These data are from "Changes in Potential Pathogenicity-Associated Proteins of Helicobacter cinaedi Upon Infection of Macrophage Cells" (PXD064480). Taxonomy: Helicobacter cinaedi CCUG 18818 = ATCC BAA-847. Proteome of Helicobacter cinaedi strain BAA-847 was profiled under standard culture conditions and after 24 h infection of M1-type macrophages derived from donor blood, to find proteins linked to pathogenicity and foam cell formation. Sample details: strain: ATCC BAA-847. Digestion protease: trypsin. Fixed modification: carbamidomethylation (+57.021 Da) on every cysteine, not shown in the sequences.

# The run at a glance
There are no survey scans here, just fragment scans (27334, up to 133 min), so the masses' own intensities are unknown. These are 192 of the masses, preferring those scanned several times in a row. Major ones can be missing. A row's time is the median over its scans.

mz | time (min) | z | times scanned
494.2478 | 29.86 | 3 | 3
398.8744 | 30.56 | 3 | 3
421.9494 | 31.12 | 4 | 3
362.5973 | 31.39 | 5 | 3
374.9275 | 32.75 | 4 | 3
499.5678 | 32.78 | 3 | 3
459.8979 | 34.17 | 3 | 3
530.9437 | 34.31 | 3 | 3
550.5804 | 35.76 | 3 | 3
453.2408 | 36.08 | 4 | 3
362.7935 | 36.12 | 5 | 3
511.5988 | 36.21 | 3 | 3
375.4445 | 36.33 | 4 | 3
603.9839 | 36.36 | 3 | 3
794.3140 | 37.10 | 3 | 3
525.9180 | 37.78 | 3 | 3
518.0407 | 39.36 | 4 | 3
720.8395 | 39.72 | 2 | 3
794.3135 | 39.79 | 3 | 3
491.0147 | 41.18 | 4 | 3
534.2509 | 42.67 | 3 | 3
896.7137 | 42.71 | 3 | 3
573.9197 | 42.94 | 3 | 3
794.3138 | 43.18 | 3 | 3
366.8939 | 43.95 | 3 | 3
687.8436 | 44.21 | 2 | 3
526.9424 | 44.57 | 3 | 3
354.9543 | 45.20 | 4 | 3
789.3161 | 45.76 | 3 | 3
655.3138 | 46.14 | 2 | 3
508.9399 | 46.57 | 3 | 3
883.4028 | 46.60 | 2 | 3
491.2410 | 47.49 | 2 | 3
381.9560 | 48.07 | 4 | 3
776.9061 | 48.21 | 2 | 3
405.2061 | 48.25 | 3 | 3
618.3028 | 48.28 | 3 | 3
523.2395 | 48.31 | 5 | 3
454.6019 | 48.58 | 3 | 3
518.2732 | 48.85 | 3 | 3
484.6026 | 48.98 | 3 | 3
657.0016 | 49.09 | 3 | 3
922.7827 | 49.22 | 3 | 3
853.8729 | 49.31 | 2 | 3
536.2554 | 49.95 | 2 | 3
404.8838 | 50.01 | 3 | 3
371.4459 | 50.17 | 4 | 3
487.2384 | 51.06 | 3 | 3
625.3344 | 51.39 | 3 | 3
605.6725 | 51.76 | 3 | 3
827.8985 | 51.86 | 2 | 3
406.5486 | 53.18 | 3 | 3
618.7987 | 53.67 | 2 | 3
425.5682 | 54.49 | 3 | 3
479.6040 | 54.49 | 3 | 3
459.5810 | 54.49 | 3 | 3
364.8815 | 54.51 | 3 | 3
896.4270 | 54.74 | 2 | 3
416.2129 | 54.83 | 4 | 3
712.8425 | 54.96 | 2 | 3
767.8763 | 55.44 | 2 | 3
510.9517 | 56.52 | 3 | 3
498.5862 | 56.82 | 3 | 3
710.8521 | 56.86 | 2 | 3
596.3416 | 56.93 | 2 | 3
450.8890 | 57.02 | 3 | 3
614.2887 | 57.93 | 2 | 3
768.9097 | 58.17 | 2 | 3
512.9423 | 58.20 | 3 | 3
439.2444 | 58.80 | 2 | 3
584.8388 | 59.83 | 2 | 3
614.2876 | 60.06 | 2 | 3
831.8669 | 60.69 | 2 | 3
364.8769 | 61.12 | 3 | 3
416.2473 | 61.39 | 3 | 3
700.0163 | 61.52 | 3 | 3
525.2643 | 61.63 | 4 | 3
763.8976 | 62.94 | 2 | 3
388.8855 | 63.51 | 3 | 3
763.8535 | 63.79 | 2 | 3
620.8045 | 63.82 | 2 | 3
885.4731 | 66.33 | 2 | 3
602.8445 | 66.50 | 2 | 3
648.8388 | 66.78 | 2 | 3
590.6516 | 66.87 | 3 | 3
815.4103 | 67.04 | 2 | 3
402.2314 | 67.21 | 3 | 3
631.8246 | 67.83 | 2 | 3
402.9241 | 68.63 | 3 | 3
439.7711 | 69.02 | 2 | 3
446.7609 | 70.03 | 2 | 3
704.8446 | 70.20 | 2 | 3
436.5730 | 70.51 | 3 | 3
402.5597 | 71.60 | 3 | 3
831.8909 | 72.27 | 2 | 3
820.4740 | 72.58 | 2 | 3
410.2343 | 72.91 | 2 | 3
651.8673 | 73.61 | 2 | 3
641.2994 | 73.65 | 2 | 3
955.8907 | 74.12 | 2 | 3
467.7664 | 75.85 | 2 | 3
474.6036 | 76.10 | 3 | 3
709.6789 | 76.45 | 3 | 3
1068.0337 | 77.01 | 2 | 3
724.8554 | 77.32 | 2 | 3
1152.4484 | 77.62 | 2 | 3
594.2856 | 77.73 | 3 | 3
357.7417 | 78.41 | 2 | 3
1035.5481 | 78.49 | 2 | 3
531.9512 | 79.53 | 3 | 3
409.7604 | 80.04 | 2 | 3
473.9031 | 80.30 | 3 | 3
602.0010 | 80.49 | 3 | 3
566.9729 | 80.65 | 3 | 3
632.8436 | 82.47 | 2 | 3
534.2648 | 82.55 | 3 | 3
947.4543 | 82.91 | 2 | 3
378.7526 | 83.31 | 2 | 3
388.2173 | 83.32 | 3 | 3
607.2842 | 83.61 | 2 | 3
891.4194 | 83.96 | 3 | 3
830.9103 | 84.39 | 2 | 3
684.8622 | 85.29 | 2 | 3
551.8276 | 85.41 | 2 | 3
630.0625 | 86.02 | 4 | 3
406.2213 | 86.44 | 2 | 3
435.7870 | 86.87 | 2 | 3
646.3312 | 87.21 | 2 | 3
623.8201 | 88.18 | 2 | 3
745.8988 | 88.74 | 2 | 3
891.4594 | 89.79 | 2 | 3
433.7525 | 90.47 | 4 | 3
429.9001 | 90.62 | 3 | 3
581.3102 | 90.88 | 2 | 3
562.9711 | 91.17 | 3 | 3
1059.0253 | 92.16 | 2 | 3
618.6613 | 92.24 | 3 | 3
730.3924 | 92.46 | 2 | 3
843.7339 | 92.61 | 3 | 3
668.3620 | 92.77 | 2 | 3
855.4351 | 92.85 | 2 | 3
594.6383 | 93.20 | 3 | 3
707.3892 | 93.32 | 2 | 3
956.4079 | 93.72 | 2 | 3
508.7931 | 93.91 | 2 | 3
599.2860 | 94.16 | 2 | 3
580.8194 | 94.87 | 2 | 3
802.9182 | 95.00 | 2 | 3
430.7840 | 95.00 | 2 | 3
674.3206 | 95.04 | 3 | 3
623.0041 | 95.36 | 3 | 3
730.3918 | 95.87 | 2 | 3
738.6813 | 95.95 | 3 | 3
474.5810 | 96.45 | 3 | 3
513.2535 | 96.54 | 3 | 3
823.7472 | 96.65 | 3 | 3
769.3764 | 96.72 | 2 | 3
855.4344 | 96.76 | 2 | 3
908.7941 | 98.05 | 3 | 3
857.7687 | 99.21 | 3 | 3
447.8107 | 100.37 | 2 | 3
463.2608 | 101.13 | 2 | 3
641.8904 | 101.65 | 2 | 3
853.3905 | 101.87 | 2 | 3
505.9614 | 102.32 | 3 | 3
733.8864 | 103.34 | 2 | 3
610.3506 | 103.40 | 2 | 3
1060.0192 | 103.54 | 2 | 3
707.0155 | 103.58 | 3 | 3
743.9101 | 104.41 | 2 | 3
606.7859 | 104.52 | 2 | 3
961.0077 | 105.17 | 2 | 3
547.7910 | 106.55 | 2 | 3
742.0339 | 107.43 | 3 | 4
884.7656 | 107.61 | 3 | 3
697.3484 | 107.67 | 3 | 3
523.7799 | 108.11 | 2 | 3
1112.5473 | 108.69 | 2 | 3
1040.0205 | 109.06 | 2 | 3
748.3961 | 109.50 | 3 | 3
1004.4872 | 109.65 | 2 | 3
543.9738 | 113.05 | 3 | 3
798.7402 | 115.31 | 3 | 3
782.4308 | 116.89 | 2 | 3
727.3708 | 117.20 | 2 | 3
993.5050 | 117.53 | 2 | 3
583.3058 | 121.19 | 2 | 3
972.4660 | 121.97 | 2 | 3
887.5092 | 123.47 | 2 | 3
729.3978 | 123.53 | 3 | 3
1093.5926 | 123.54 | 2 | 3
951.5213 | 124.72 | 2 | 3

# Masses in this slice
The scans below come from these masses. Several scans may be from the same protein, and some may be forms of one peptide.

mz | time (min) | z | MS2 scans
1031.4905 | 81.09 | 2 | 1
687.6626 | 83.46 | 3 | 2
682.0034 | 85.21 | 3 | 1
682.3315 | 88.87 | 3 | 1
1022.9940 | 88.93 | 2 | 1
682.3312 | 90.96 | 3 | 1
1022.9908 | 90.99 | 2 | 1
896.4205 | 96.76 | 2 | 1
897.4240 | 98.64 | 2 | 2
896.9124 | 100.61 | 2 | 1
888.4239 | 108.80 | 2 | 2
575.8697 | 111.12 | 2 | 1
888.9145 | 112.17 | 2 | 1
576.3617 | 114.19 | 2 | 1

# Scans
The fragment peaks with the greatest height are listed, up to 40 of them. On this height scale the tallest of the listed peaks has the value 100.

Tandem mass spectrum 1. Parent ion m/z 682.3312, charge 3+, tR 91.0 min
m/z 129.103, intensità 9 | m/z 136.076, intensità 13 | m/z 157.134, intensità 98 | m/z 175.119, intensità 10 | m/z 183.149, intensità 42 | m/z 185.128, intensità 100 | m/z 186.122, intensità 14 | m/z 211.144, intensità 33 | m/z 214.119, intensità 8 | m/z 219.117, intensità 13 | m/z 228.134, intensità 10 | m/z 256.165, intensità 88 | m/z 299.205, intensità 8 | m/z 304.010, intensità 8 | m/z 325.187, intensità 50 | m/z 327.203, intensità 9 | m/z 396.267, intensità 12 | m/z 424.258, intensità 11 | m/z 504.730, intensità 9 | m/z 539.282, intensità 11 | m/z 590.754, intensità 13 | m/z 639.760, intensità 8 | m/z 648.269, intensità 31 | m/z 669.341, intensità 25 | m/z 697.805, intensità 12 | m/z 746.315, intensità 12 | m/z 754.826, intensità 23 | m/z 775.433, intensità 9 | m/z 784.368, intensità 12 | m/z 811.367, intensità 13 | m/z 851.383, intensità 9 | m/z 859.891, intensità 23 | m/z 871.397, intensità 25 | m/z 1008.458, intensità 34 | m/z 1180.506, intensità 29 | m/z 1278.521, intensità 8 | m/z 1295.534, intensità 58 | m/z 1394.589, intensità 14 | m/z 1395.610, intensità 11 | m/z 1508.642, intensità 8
Peptide: ALAAPLNVN(+0.98)GDHSDMYLSR, 99%
Source protein: Pyruvate flavodoxin oxidoreductase subunit alpha (porA, A0AAI8MHN1)
What each peak is:
185.128: b2
157.134: a2
256.165: b3
1295.534: y11
325.187: internal-PLN
183.149: internal-PL-CO
1008.458: y8
211.144: internal-PL
648.269: y11^2
1180.506: y10
669.341: y5
871.397: y7
859.891: y15^2
754.826: y13^2
1394.589: y12
186.122: internal-NV-CO
590.754: y10^2
811.367: y14^2
136.076: imm(Y)
697.805: y12^2
784.368: y6
746.315: y13-NH3^2
424.258: b5
539.282: internal-PLNVN(+0.98)
175.119: y1
228.134: internal-LN
504.730: y8^2
327.203: b4
851.383: y15-NH3^2
639.760: y11-NH3^2
299.205: a4
214.119: internal-NV
1508.642: y13

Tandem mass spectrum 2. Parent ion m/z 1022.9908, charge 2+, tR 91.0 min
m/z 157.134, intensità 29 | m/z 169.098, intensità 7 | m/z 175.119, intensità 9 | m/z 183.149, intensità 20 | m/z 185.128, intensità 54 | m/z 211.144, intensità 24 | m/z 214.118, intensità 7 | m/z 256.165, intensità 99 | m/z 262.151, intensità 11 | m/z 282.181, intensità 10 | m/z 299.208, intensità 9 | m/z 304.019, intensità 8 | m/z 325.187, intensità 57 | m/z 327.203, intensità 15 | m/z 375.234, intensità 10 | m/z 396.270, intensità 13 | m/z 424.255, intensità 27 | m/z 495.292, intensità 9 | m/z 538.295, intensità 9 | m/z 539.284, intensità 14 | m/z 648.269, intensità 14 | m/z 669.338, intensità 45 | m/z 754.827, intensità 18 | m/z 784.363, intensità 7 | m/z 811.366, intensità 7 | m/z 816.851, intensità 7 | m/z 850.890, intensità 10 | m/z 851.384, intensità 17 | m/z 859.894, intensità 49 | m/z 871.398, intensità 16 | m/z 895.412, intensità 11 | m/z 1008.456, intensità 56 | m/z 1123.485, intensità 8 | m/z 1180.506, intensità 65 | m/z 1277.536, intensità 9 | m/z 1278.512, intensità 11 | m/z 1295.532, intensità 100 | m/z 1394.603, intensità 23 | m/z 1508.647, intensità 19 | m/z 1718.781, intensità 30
Same neutral mass as scan 1, at another charge and at about the same time. Shared peaks include that scan's y10, y11, y11^2, y12, y13, y13^2, y14^2 and y15^2.
Peptide: ALAAPLNVN(+0.98)GDHSDMYLSR, 99%
Source protein: Pyruvate flavodoxin oxidoreductase subunit alpha (porA, A0AAI8MHN1)
What each peak is:
1295.532: y11
256.165: b3
1180.506: y10
325.187: internal-PLN
1008.456: y8
185.128: b2
859.894: y15^2
669.338: y5
1718.781: y15
157.134: a2
424.255: b5
211.144: internal-PL
1394.603: y12
183.149: internal-PL-CO
1508.647: y13
754.827: y13^2
851.384: y15-NH3^2
871.398: y7
327.203: b4
648.269: y11^2
539.284: internal-PLNVN(+0.98)
1278.512: y11-NH3
262.151: y2
895.412: y16^2
282.181: internal-APL
375.234: y3
850.890: y15-H2O^2
538.295: y4
175.119: y1
299.208: a4
1123.485: y9
169.098: internal-AP
784.363: y6
811.366: y14^2
214.118: internal-NV

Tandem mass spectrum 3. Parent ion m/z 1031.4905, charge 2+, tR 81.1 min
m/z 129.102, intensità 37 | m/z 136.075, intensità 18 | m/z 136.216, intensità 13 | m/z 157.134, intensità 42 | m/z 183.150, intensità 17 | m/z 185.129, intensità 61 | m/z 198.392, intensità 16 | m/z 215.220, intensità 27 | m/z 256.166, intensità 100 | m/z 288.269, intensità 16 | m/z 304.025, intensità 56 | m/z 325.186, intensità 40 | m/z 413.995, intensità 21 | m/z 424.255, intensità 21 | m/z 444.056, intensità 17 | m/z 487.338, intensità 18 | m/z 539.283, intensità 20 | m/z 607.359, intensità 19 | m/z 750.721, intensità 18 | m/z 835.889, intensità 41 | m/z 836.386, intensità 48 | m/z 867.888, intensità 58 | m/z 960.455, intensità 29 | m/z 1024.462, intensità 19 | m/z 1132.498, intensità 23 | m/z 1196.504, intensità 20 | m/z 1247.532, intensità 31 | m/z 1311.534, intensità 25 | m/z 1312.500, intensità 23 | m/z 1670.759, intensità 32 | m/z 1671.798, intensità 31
Peptide: ALAAPLNVN(+0.98)GDHSDM(+15.99)YLSR selected as M+1, 65% or anything else, 35%
Source protein: Pyruvate flavodoxin oxidoreductase subunit alpha (porA, A0AAI8MHN1), if the peptide is right
What each peak is:
256.166: b3
185.129: b2
867.888: y15^2
836.386: y15-CH4SO^2 isotope
157.134: a2
835.889: y15-CH4SO^2
325.186: internal-PLN
1247.532: y11-CH4SO
960.455: y8-CH4SO
1311.534: y11
1132.498: y10-CH4SO
424.255: b5
1196.504: y10
539.283: internal-PLNVN(+0.98)
1024.462: y8
136.075: imm(Y)

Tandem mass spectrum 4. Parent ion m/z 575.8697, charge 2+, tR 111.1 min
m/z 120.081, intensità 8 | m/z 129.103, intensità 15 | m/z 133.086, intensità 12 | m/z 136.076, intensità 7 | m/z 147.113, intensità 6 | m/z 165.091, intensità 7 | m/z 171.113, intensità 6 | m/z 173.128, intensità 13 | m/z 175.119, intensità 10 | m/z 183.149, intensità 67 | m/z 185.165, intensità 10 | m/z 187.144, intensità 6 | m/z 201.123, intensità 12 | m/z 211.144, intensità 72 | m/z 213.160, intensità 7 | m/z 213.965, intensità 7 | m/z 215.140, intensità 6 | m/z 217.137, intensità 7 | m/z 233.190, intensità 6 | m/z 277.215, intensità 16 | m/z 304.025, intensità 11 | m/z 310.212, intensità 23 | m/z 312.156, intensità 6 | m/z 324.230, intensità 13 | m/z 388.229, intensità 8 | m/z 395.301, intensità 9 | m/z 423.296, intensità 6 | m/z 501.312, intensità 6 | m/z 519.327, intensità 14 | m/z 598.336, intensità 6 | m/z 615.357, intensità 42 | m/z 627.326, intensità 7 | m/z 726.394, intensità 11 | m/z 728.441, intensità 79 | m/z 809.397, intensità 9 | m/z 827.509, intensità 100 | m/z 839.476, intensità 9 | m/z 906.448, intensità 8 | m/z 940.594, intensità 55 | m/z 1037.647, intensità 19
Peptide: LPIVLNLVNR, 99%
Source protein: Pyruvate flavodoxin oxidoreductase subunit alpha (porA, A0AAI8MHN1)
What each peak is:
827.509: y7
728.441: y6
211.144: b2
183.149: a2
940.594: y8
615.357: y5
310.212: internal-PIV
1037.647: y9
519.327: y9^2
324.230: b3
175.119: y1
185.165: internal-IV-CO
395.301: a4
388.229: y3
213.160: internal-IV
598.336: y5-NH3
423.296: b4
501.312: y4

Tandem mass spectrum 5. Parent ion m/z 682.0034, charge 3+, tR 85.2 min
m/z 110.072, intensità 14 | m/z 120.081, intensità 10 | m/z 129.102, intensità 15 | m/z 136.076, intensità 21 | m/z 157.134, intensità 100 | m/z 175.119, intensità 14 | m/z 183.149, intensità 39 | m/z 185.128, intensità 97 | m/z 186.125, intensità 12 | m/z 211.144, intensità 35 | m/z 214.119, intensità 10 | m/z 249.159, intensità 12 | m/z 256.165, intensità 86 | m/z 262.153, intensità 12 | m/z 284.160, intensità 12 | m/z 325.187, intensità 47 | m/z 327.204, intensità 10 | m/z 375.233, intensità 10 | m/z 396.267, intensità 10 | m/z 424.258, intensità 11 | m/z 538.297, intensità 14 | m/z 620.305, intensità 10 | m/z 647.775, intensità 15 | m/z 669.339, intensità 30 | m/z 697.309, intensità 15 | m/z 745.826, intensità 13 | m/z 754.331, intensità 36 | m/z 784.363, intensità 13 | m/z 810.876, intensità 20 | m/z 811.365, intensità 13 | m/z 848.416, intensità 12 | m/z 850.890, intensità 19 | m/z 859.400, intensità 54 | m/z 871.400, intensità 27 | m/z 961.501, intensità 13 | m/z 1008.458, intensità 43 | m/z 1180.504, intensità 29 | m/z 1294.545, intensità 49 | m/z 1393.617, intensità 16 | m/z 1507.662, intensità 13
Relative to scan 2, the neutral mass is about 0.98 Da lighter. Recurring here: that scan's y2, y3, y4, y5, y6, y7, y8 and y10. Moved by the same mass, divided by the ion's charge: that scan's y11 to 1294.545, y11^2 to 647.775, y12 to 1393.617, y13 to 1507.662, y13^2 to 754.331.
Peptide: ALAAPLNVNGDHSDMYLSR, 99%
Source protein: Pyruvate flavodoxin oxidoreductase subunit alpha (porA, A0AAI8MHN1)
What each peak is:
157.134: a2
185.128: b2
256.165: b3
859.400: y15^2
1294.545: y11
325.187: internal-PLN
1008.458: y8
183.149: internal-PL-CO
754.331: y13^2
211.144: internal-PL
669.339: y5
1180.504: y10
871.400: y7
136.076: imm(Y)
810.876: y14^2
850.890: y15-NH3^2
1393.617: y12
647.775: y11^2
697.309: y12^2
110.072: imm(H)
175.119: y1
538.297: y4
784.363: y6
1507.662: y13
745.826: y13-NH3^2
262.153: y2
186.125: internal-NV-CO
424.258: b5
327.204: b4
214.119: internal-NV
375.233: y3

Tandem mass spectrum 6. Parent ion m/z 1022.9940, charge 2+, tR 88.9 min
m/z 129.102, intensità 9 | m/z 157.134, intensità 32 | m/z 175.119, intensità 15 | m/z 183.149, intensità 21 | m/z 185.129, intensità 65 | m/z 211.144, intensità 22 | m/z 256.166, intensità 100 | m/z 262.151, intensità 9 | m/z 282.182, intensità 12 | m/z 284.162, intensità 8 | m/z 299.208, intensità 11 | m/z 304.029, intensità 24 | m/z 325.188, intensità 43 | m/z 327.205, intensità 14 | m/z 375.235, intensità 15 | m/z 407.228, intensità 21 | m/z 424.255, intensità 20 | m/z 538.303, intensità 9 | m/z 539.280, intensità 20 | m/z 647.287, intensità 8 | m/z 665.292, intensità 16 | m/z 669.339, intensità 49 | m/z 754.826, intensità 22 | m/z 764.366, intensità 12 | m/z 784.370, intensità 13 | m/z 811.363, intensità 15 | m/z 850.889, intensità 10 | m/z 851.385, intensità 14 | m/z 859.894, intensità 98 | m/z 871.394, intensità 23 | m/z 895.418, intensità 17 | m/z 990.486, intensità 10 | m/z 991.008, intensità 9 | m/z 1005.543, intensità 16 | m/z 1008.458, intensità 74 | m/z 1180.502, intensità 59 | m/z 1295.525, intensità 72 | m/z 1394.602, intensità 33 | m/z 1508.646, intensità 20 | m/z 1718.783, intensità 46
The same neutral mass as scan 1, at another charge, but 2 min earlier. The peaks in common include that scan's y8, y10, y11, y12, y13, y13^2, y14^2 and y15^2.
Peptide: ALAAPLNVN(+0.98)GDHSDMYLSR, 99%
Source protein: Pyruvate flavodoxin oxidoreductase subunit alpha (porA, A0AAI8MHN1)
What each peak is:
256.166: b3
859.894: y15^2
1008.458: y8
1295.525: y11
185.129: b2
1180.502: y10
669.339: y5
1718.783: y15
325.188: internal-PLN
1394.602: y12
157.134: a2
871.394: y7
754.826: y13^2
211.144: internal-PL
183.149: internal-PL-CO
1508.646: y13
424.255: b5
539.280: internal-PLNVN(+0.98)
895.418: y16^2
175.119: y1
811.363: y14^2
375.235: y3
327.205: b4
851.385: y15-NH3^2
784.370: y6
282.182: internal-APL
299.208: a4
850.889: y15-H2O^2
538.303: y4
262.151: y2

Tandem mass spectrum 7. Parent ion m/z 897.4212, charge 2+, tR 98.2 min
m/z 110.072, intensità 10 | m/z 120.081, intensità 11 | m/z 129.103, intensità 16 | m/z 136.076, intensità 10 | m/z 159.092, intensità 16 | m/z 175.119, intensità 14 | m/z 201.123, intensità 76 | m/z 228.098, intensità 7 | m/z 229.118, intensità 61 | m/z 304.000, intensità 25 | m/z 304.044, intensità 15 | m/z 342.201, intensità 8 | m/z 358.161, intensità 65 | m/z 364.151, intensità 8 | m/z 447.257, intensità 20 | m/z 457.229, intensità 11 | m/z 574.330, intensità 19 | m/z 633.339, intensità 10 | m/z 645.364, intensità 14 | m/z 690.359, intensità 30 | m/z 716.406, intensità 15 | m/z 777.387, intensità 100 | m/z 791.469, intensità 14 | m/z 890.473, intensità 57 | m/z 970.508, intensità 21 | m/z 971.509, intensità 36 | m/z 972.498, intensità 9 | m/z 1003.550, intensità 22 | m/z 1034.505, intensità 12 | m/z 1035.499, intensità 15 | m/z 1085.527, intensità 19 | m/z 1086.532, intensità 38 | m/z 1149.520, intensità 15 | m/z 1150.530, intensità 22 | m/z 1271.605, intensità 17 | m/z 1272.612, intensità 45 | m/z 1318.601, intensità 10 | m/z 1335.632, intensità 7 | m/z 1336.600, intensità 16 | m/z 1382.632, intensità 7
Peptide: DIEVWDGNM(+15.99)AASQALR selected as M+2, 90% or DIEVWDGN(+0.98)M(+15.99)AASQALR selected as M+1, 5%
Deamidation and a 13C precursor both add about 1 Da.
Source protein: Pyruvate flavodoxin oxidoreductase subunit alpha (porA, A0AAI8MHN1)
What each peak is under the best match:
201.123: a2
358.161: b3
229.118: b2
1272.612: y12-CH4SO isotope
1086.532: y11-CH4SO isotope
971.509: y10-CH4SO isotope
1150.530: y11 isotope
970.508: y10-CH4SO
1085.527: y11-CH4SO
574.330: y5
1271.605: y12-CH4SO
159.092: imm(W)
1035.499: y10 isotope
716.406: y7
1149.520: y11
175.119: y1
645.364: y6
1034.505: y10
457.229: b4
342.201: internal-IEV

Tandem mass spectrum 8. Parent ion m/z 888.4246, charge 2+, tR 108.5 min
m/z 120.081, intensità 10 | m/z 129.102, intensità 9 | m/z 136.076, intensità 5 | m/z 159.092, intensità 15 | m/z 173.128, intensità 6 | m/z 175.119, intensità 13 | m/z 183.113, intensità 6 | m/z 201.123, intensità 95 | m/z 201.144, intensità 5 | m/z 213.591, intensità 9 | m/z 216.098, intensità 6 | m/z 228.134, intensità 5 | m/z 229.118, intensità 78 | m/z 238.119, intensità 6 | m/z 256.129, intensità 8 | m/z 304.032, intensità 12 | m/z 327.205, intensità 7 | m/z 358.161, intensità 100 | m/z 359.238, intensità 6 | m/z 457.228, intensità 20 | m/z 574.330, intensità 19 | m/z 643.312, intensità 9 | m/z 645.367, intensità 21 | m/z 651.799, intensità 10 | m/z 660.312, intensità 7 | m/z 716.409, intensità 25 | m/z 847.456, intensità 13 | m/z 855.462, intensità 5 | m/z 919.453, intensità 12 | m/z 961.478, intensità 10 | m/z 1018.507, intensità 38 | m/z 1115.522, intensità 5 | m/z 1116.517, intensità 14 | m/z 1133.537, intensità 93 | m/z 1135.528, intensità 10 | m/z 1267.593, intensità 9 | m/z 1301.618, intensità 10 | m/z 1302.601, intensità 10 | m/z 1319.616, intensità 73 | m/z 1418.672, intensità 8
Peptide: DIEVWDGNMAASQALR, 99%
Source protein: Pyruvate flavodoxin oxidoreductase subunit alpha (porA, A0AAI8MHN1)
What each peak is:
358.161: b3
201.123: a2
1133.537: y11
229.118: b2
1319.616: y12
1018.507: y10
716.409: y7
645.367: y6
457.228: b4
574.330: y5
159.092: imm(W)
1116.517: y11-NH3
175.119: y1
651.799: y12-NH3^2
643.312: b5
1418.672: y13
660.312: y12^2
216.098: internal-SQ
359.238: y3
1115.522: y11-H2O

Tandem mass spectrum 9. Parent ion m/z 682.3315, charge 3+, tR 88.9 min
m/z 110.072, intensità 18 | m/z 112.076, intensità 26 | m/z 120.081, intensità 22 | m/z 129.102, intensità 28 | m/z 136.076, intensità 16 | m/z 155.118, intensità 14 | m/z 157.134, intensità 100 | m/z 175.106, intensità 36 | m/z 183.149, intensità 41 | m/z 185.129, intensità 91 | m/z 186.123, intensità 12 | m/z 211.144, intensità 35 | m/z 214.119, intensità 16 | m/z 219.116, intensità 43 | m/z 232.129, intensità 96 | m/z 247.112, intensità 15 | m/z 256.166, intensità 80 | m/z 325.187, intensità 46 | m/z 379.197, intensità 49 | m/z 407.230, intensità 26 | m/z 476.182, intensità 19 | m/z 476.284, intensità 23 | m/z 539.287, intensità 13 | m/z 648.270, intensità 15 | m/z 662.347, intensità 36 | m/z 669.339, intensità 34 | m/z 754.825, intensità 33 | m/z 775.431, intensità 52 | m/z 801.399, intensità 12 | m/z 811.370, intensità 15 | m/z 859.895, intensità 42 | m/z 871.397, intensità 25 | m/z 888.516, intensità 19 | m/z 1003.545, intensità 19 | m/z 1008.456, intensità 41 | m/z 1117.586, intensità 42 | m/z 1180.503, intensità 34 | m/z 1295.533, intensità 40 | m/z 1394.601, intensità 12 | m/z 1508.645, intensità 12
The same neutral mass as scan 6, at another charge and at about the same time. The peaks in common include scan 6's y8, y10, y11, y12, y13, y13^2, y14^2 and y15^2.
Peptide: ALAAPLNVN(+0.98)GDHSDMYLSR, 99%
Source protein: Pyruvate flavodoxin oxidoreductase subunit alpha (porA, A0AAI8MHN1)
What each peak is:
157.134: a2
185.129: b2
256.166: b3
325.187: internal-PLN
859.895: y15^2
1008.456: y8
183.149: internal-PL-CO
1295.533: y11
211.144: internal-PL
1180.503: y10
669.339: y5
754.825: y13^2
871.397: y7
110.072: imm(H)
214.119: internal-NV
136.076: imm(Y)
811.370: y14^2
648.270: y11^2
1394.601: y12
186.123: internal-NV-CO
1508.645: y13

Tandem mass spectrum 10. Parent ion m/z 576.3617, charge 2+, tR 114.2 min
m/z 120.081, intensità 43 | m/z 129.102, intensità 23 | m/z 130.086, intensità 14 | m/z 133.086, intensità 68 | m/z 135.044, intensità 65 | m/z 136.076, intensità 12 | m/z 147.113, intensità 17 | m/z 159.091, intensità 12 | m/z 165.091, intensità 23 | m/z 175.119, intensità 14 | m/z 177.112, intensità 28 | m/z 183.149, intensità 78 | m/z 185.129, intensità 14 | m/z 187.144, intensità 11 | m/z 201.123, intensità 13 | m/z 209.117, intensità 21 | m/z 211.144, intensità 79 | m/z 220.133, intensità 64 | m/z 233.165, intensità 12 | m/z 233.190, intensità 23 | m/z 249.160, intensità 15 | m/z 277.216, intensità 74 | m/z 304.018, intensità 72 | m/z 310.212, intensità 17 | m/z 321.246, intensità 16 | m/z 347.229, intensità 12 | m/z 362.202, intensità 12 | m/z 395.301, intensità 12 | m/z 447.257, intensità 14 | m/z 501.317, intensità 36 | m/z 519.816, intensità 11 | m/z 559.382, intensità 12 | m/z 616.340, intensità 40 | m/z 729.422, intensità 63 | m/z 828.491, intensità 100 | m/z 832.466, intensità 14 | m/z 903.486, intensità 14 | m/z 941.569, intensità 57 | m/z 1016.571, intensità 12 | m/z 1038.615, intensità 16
Compared with scan 4, this peptide measures about 0.98 Da heavier. The peaks in common include scan 4's b2, y1 and y4. Moved by the same mass: that scan's y5 to 616.340, y6 to 729.422, y7 to 828.491, y8 to 941.569, y9 to 1038.615.
Peptide: LPIVLN(+0.98)LVNR, 95%
Source protein: Pyruvate flavodoxin oxidoreductase subunit alpha (porA, A0AAI8MHN1)
What each peak is:
828.491: y7
211.144: b2
183.149: a2
729.422: y6
941.569: y8
616.340: y5
501.317: y4
310.212: internal-PIV
1038.615: y9
175.119: y1
519.816: y9^2

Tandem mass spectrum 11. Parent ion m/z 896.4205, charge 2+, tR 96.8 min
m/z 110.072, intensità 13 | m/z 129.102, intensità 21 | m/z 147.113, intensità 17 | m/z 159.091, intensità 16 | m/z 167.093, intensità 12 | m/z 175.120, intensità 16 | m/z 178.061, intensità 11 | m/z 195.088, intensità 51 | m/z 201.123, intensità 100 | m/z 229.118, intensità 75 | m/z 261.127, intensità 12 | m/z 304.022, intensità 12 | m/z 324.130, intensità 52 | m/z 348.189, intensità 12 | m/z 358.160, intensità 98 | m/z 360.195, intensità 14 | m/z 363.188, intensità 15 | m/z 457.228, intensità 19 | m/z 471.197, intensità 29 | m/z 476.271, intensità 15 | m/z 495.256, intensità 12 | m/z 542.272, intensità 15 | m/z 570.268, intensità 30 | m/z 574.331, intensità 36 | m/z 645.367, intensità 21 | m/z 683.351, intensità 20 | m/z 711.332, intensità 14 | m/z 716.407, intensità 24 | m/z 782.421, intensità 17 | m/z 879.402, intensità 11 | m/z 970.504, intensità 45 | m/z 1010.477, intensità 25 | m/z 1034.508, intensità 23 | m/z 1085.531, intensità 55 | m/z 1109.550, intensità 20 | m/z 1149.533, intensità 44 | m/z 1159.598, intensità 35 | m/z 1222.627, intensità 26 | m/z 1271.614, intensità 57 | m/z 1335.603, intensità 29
Compared with scan 8, the neutral mass is about 15.99 Da heavier. The peaks in common include scan 8's b2, b3, b4, y1, y5, y6 and y7. Moved by the same mass: scan 8's y10 to 1034.508, y11 to 1149.533, y12 to 1335.603.
Peptide: DIEVWDGNM(+15.99)AASQALR, 99%
Source protein: Pyruvate flavodoxin oxidoreductase subunit alpha (porA, A0AAI8MHN1)
What each peak is:
201.123: a2
358.160: b3
229.118: b2
1271.614: y12-CH4SO
1085.531: y11-CH4SO
970.504: y10-CH4SO
1149.533: y11
574.331: y5
1335.603: y12
716.407: y7
1034.508: y10
645.367: y6
457.228: b4
175.120: y1
159.091: imm(W)
Likely interfering peptide: GHEFVIVIGESEFNSK (2+), giving y1 147.113, b2 195.088, b3 324.130, y3 348.189, b4 471.197, y4 495.256, b5 570.268, b6 683.351, y6 711.332, b7 782.421, y9 1010.477, y10 1109.550, y11 1222.627

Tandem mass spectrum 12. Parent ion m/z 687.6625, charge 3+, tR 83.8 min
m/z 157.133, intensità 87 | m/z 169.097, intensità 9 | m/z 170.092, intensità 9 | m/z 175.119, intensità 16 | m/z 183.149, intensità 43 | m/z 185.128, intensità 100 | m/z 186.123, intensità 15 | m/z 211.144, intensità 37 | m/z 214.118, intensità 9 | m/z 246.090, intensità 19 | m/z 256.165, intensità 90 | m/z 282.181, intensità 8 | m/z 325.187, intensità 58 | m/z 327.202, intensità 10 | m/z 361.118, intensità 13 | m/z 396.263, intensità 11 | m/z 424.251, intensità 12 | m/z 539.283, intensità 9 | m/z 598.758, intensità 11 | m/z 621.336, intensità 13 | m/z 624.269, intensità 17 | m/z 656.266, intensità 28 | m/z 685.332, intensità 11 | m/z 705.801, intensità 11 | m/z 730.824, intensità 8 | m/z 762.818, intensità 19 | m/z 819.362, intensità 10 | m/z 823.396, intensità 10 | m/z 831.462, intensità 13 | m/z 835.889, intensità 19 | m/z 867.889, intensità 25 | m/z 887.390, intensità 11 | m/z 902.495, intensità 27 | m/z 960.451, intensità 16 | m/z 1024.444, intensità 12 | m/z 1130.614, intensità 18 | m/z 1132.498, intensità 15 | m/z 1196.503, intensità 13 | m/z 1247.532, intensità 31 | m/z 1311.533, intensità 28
Against scan 6, the neutral mass is about 15.99 Da heavier. Shared peaks include that scan's b2, b3, b4, b5 and y1. Moved by the same mass: scan 6's y5 to 685.332, y7 to 887.390, y8 to 1024.444, y10 to 1196.503, y11 to 1311.533.
Peptide: ALAAPLNVN(+0.98)GDHSDM(+15.99)YLSR, 99%
Source protein: Pyruvate flavodoxin oxidoreductase subunit alpha (porA, A0AAI8MHN1)
What each peak is:
185.128: b2
256.165: b3
157.133: a2
325.187: internal-PLN
183.149: internal-PL-CO
211.144: internal-PL
1247.532: y11-CH4SO
1311.533: y11
656.266: y11^2
867.889: y15^2
835.889: y15-CH4SO^2
762.818: y13^2
624.269: y11-CH4SO^2
960.451: y8-CH4SO
175.119: y1
1132.498: y10-CH4SO
186.123: internal-NV-CO
621.336: y5-CH4SO
1196.503: y10
1024.444: y8
424.251: b5
887.390: y7
685.332: y5
396.263: a5
598.758: y10^2
705.801: y12^2
823.396: y7-CH4SO
327.202: b4
819.362: y14^2
539.283: internal-PLNVN(+0.98)
169.097: internal-AP
214.118: internal-NV
282.181: internal-APL
730.824: y13-CH4SO^2

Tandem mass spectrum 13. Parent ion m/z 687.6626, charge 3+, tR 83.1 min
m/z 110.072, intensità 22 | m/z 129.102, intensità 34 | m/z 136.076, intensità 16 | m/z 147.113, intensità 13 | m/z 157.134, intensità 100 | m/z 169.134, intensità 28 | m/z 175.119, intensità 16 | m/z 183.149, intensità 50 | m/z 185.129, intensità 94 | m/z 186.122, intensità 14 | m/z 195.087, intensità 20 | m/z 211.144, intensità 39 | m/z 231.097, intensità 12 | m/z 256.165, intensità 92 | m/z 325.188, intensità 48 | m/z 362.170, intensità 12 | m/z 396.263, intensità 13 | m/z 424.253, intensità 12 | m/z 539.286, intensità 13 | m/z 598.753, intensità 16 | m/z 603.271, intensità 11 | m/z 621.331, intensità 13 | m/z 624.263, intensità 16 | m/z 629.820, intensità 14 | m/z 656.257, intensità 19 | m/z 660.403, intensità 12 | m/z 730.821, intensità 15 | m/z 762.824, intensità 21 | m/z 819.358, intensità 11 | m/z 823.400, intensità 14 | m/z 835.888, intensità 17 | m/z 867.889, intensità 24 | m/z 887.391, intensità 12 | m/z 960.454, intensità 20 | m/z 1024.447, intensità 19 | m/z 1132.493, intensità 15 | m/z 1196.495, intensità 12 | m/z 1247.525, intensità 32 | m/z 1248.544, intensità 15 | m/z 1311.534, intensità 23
The same precursor as scan 12. Recurring here: that scan's y8, y10, y10^2, y11, y11^2, y13^2, y14^2 and y15^2.
Peptide: ALAAPLNVN(+0.98)GDHSDM(+15.99)YLSR, 98%
Source protein: Pyruvate flavodoxin oxidoreductase subunit alpha (porA, A0AAI8MHN1)
What each peak is:
157.134: a2
185.129: b2
256.165: b3
183.149: internal-PL-CO
325.188: internal-PLN
211.144: internal-PL
1247.525: y11-CH4SO
867.889: y15^2
1311.534: y11
110.072: imm(H)
762.824: y13^2
960.454: y8-CH4SO
656.257: y11^2
1024.447: y8
835.888: y15-CH4SO^2
136.076: imm(Y)
598.753: y10^2
624.263: y11-CH4SO^2
175.119: y1
1132.493: y10-CH4SO
730.821: y13-CH4SO^2
396.263: a5
621.331: y5-CH4SO
887.391: y7
424.253: b5
1196.495: y10
819.358: y14^2

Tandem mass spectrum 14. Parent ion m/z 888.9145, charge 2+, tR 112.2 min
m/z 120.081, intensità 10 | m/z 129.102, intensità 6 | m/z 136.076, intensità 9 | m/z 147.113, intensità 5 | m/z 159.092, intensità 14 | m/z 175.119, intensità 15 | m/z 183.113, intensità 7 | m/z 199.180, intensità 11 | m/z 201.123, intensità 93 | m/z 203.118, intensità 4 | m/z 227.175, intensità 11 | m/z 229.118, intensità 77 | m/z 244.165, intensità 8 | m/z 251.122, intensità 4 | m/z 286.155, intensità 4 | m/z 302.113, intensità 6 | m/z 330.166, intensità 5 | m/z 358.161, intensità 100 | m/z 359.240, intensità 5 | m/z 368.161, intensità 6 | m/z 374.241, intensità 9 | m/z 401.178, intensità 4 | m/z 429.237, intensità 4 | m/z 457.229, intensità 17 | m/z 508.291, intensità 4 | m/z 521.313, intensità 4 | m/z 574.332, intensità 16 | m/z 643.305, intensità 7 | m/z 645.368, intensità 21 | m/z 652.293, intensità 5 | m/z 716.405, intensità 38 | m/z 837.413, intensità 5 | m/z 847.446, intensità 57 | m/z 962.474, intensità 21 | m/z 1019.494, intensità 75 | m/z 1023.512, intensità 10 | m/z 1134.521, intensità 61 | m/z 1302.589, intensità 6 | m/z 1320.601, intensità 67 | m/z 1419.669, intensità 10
Compared with scan 8, this peptide measures about 0.98 Da heavier. The peaks in common include that scan's b3, b4, b5, y1, y3, y5, y6 and y7. Moved by the same mass: that scan's y10 to 1019.494, y11 to 1134.521, y12 to 1320.601, y13 to 1419.669.
Peptide: DIEVWDGN(+0.98)MAASQALR, 99%
Source protein: Pyruvate flavodoxin oxidoreductase subunit alpha (porA, A0AAI8MHN1)
What each peak is:
358.161: b3
201.123: a2
229.118: b2
1019.494: y10
1320.601: y12
1134.521: y11
847.446: y8
716.405: y7
645.368: y6
962.474: y9
457.229: b4
574.332: y5
175.119: y1
159.092: imm(W)
1419.669: y13
643.305: b5
1302.589: y12-H2O
302.113: internal-WD
359.240: y3
652.293: y12-NH3^2
330.166: a3
286.155: internal-VW
429.237: a4

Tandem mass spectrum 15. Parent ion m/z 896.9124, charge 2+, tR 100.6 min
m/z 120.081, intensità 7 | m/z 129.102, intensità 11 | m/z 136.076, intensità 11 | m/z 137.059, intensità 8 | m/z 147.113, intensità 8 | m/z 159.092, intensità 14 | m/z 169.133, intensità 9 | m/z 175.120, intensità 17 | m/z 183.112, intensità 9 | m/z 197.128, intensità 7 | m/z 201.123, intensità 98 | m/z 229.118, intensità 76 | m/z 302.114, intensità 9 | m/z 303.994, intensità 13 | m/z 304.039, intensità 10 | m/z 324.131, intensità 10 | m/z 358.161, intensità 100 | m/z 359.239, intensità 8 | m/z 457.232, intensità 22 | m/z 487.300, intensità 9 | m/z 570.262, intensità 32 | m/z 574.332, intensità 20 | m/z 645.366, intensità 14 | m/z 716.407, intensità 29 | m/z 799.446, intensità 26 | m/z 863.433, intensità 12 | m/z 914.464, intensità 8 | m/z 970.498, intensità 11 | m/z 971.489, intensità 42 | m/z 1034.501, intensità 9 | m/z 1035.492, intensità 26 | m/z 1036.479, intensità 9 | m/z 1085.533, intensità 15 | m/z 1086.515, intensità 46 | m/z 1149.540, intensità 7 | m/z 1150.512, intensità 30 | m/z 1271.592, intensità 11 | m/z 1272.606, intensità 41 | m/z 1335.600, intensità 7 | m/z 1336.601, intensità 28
Compared with scan 11, the neutral mass is about 0.98 Da heavier. Recurring here: scan 11's b2, b3, b4, y1, y5, y6 and y7. Moved by the same mass: that scan's y10 to 1035.492, y11 to 1150.512, y12 to 1336.601.
Peptide: DIEVWDGN(+0.98)M(+15.99)AASQALR, 98%
Source protein: Pyruvate flavodoxin oxidoreductase subunit alpha (porA, A0AAI8MHN1)
What each peak is:
358.161: b3
201.123: a2
229.118: b2
1086.515: y11-CH4SO
971.489: y10-CH4SO
1272.606: y12-CH4SO
1150.512: y11
716.407: y7
1336.601: y12
1035.492: y10
799.446: y8-CH4SO
457.232: b4
574.332: y5
175.120: y1
645.366: y6
159.092: imm(W)
863.433: y8
302.114: internal-WD
487.300: y4
359.239: y3

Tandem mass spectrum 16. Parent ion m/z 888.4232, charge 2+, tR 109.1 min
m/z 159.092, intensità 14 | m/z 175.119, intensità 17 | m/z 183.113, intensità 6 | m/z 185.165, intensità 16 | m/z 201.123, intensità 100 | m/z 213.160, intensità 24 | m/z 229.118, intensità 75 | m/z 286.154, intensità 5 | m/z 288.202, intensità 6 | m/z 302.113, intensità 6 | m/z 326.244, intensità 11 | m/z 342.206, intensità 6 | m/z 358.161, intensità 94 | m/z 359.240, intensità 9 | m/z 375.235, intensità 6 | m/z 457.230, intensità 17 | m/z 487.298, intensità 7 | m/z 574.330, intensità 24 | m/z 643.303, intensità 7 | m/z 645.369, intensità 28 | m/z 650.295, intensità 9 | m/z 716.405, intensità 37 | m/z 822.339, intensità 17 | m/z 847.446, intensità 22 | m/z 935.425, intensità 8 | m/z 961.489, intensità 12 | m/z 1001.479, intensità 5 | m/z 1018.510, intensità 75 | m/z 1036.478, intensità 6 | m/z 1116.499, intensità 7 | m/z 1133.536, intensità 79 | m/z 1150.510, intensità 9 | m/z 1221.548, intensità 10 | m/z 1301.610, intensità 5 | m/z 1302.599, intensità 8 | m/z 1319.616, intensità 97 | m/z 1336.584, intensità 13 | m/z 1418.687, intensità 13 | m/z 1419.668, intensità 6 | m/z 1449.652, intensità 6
Same precursor as scan 8. The peaks in common include scan 8's y3, y5, y6, y7, y10, y11, y12 and y13.
Peptide: DIEVWDGNMAASQALR, 99%
Source protein: Pyruvate flavodoxin oxidoreductase subunit alpha (porA, A0AAI8MHN1)
What each peak is:
201.123: a2
1319.616: y12
358.161: b3
1133.536: y11
229.118: b2
1018.510: y10
716.405: y7
645.369: y6
574.330: y5
847.446: y8
457.230: b4
175.119: y1
159.092: imm(W)
1418.687: y13
961.489: y9
359.240: y3
1302.599: y12-NH3
643.303: b5
487.298: y4
288.202: y2
302.113: internal-WD
1301.610: y12-H2O
1001.479: y10-NH3
286.154: internal-VW
Likely interfering peptide: IVLLDANTLGDCDLSR (2+), giving b2 213.160, b3 326.244, y3 375.235, y5 650.295, y7 822.339, y8 935.425, y9 1036.478, y10 1150.510, y11 1221.548, y12 1336.584

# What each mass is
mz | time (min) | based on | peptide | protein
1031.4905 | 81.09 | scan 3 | ALAAPLNVN(+0.98)GDHSDM(+15.99)YLSR selected as M+1 (uncertain) | porA, if the peptide is right
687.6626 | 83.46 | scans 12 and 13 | ALAAPLNVN(+0.98)GDHSDM(+15.99)YLSR | porA
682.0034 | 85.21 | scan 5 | ALAAPLNVNGDHSDMYLSR | porA
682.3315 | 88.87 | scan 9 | ALAAPLNVN(+0.98)GDHSDMYLSR | porA
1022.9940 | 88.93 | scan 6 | ALAAPLNVN(+0.98)GDHSDMYLSR | porA
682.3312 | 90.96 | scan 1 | ALAAPLNVN(+0.98)GDHSDMYLSR | porA
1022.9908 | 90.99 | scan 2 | ALAAPLNVN(+0.98)GDHSDMYLSR | porA
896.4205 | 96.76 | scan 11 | DIEVWDGNM(+15.99)AASQALR | porA
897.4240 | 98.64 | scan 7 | DIEVWDGNM(+15.99)AASQALR selected as M+2 | porA
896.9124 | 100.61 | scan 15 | DIEVWDGN(+0.98)M(+15.99)AASQALR | porA
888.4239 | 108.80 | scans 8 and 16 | DIEVWDGNMAASQALR | porA
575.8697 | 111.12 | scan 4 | LPIVLNLVNR | porA
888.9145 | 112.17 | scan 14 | DIEVWDGN(+0.98)MAASQALR | porA
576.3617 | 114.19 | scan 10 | LPIVLN(+0.98)LVNR | porA

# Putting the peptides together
- Scans 1, 2, 4, 5, 6, 7, 8, 9, 10, 11, 12, 13, 14, 15 and 16: 3 peptides of Pyruvate flavodoxin oxidoreductase subunit alpha (porA, A0AAI8MHN1). These scans cover residues 9-24 and 106-134 of its 406 residues. Scan 3 may belong here too.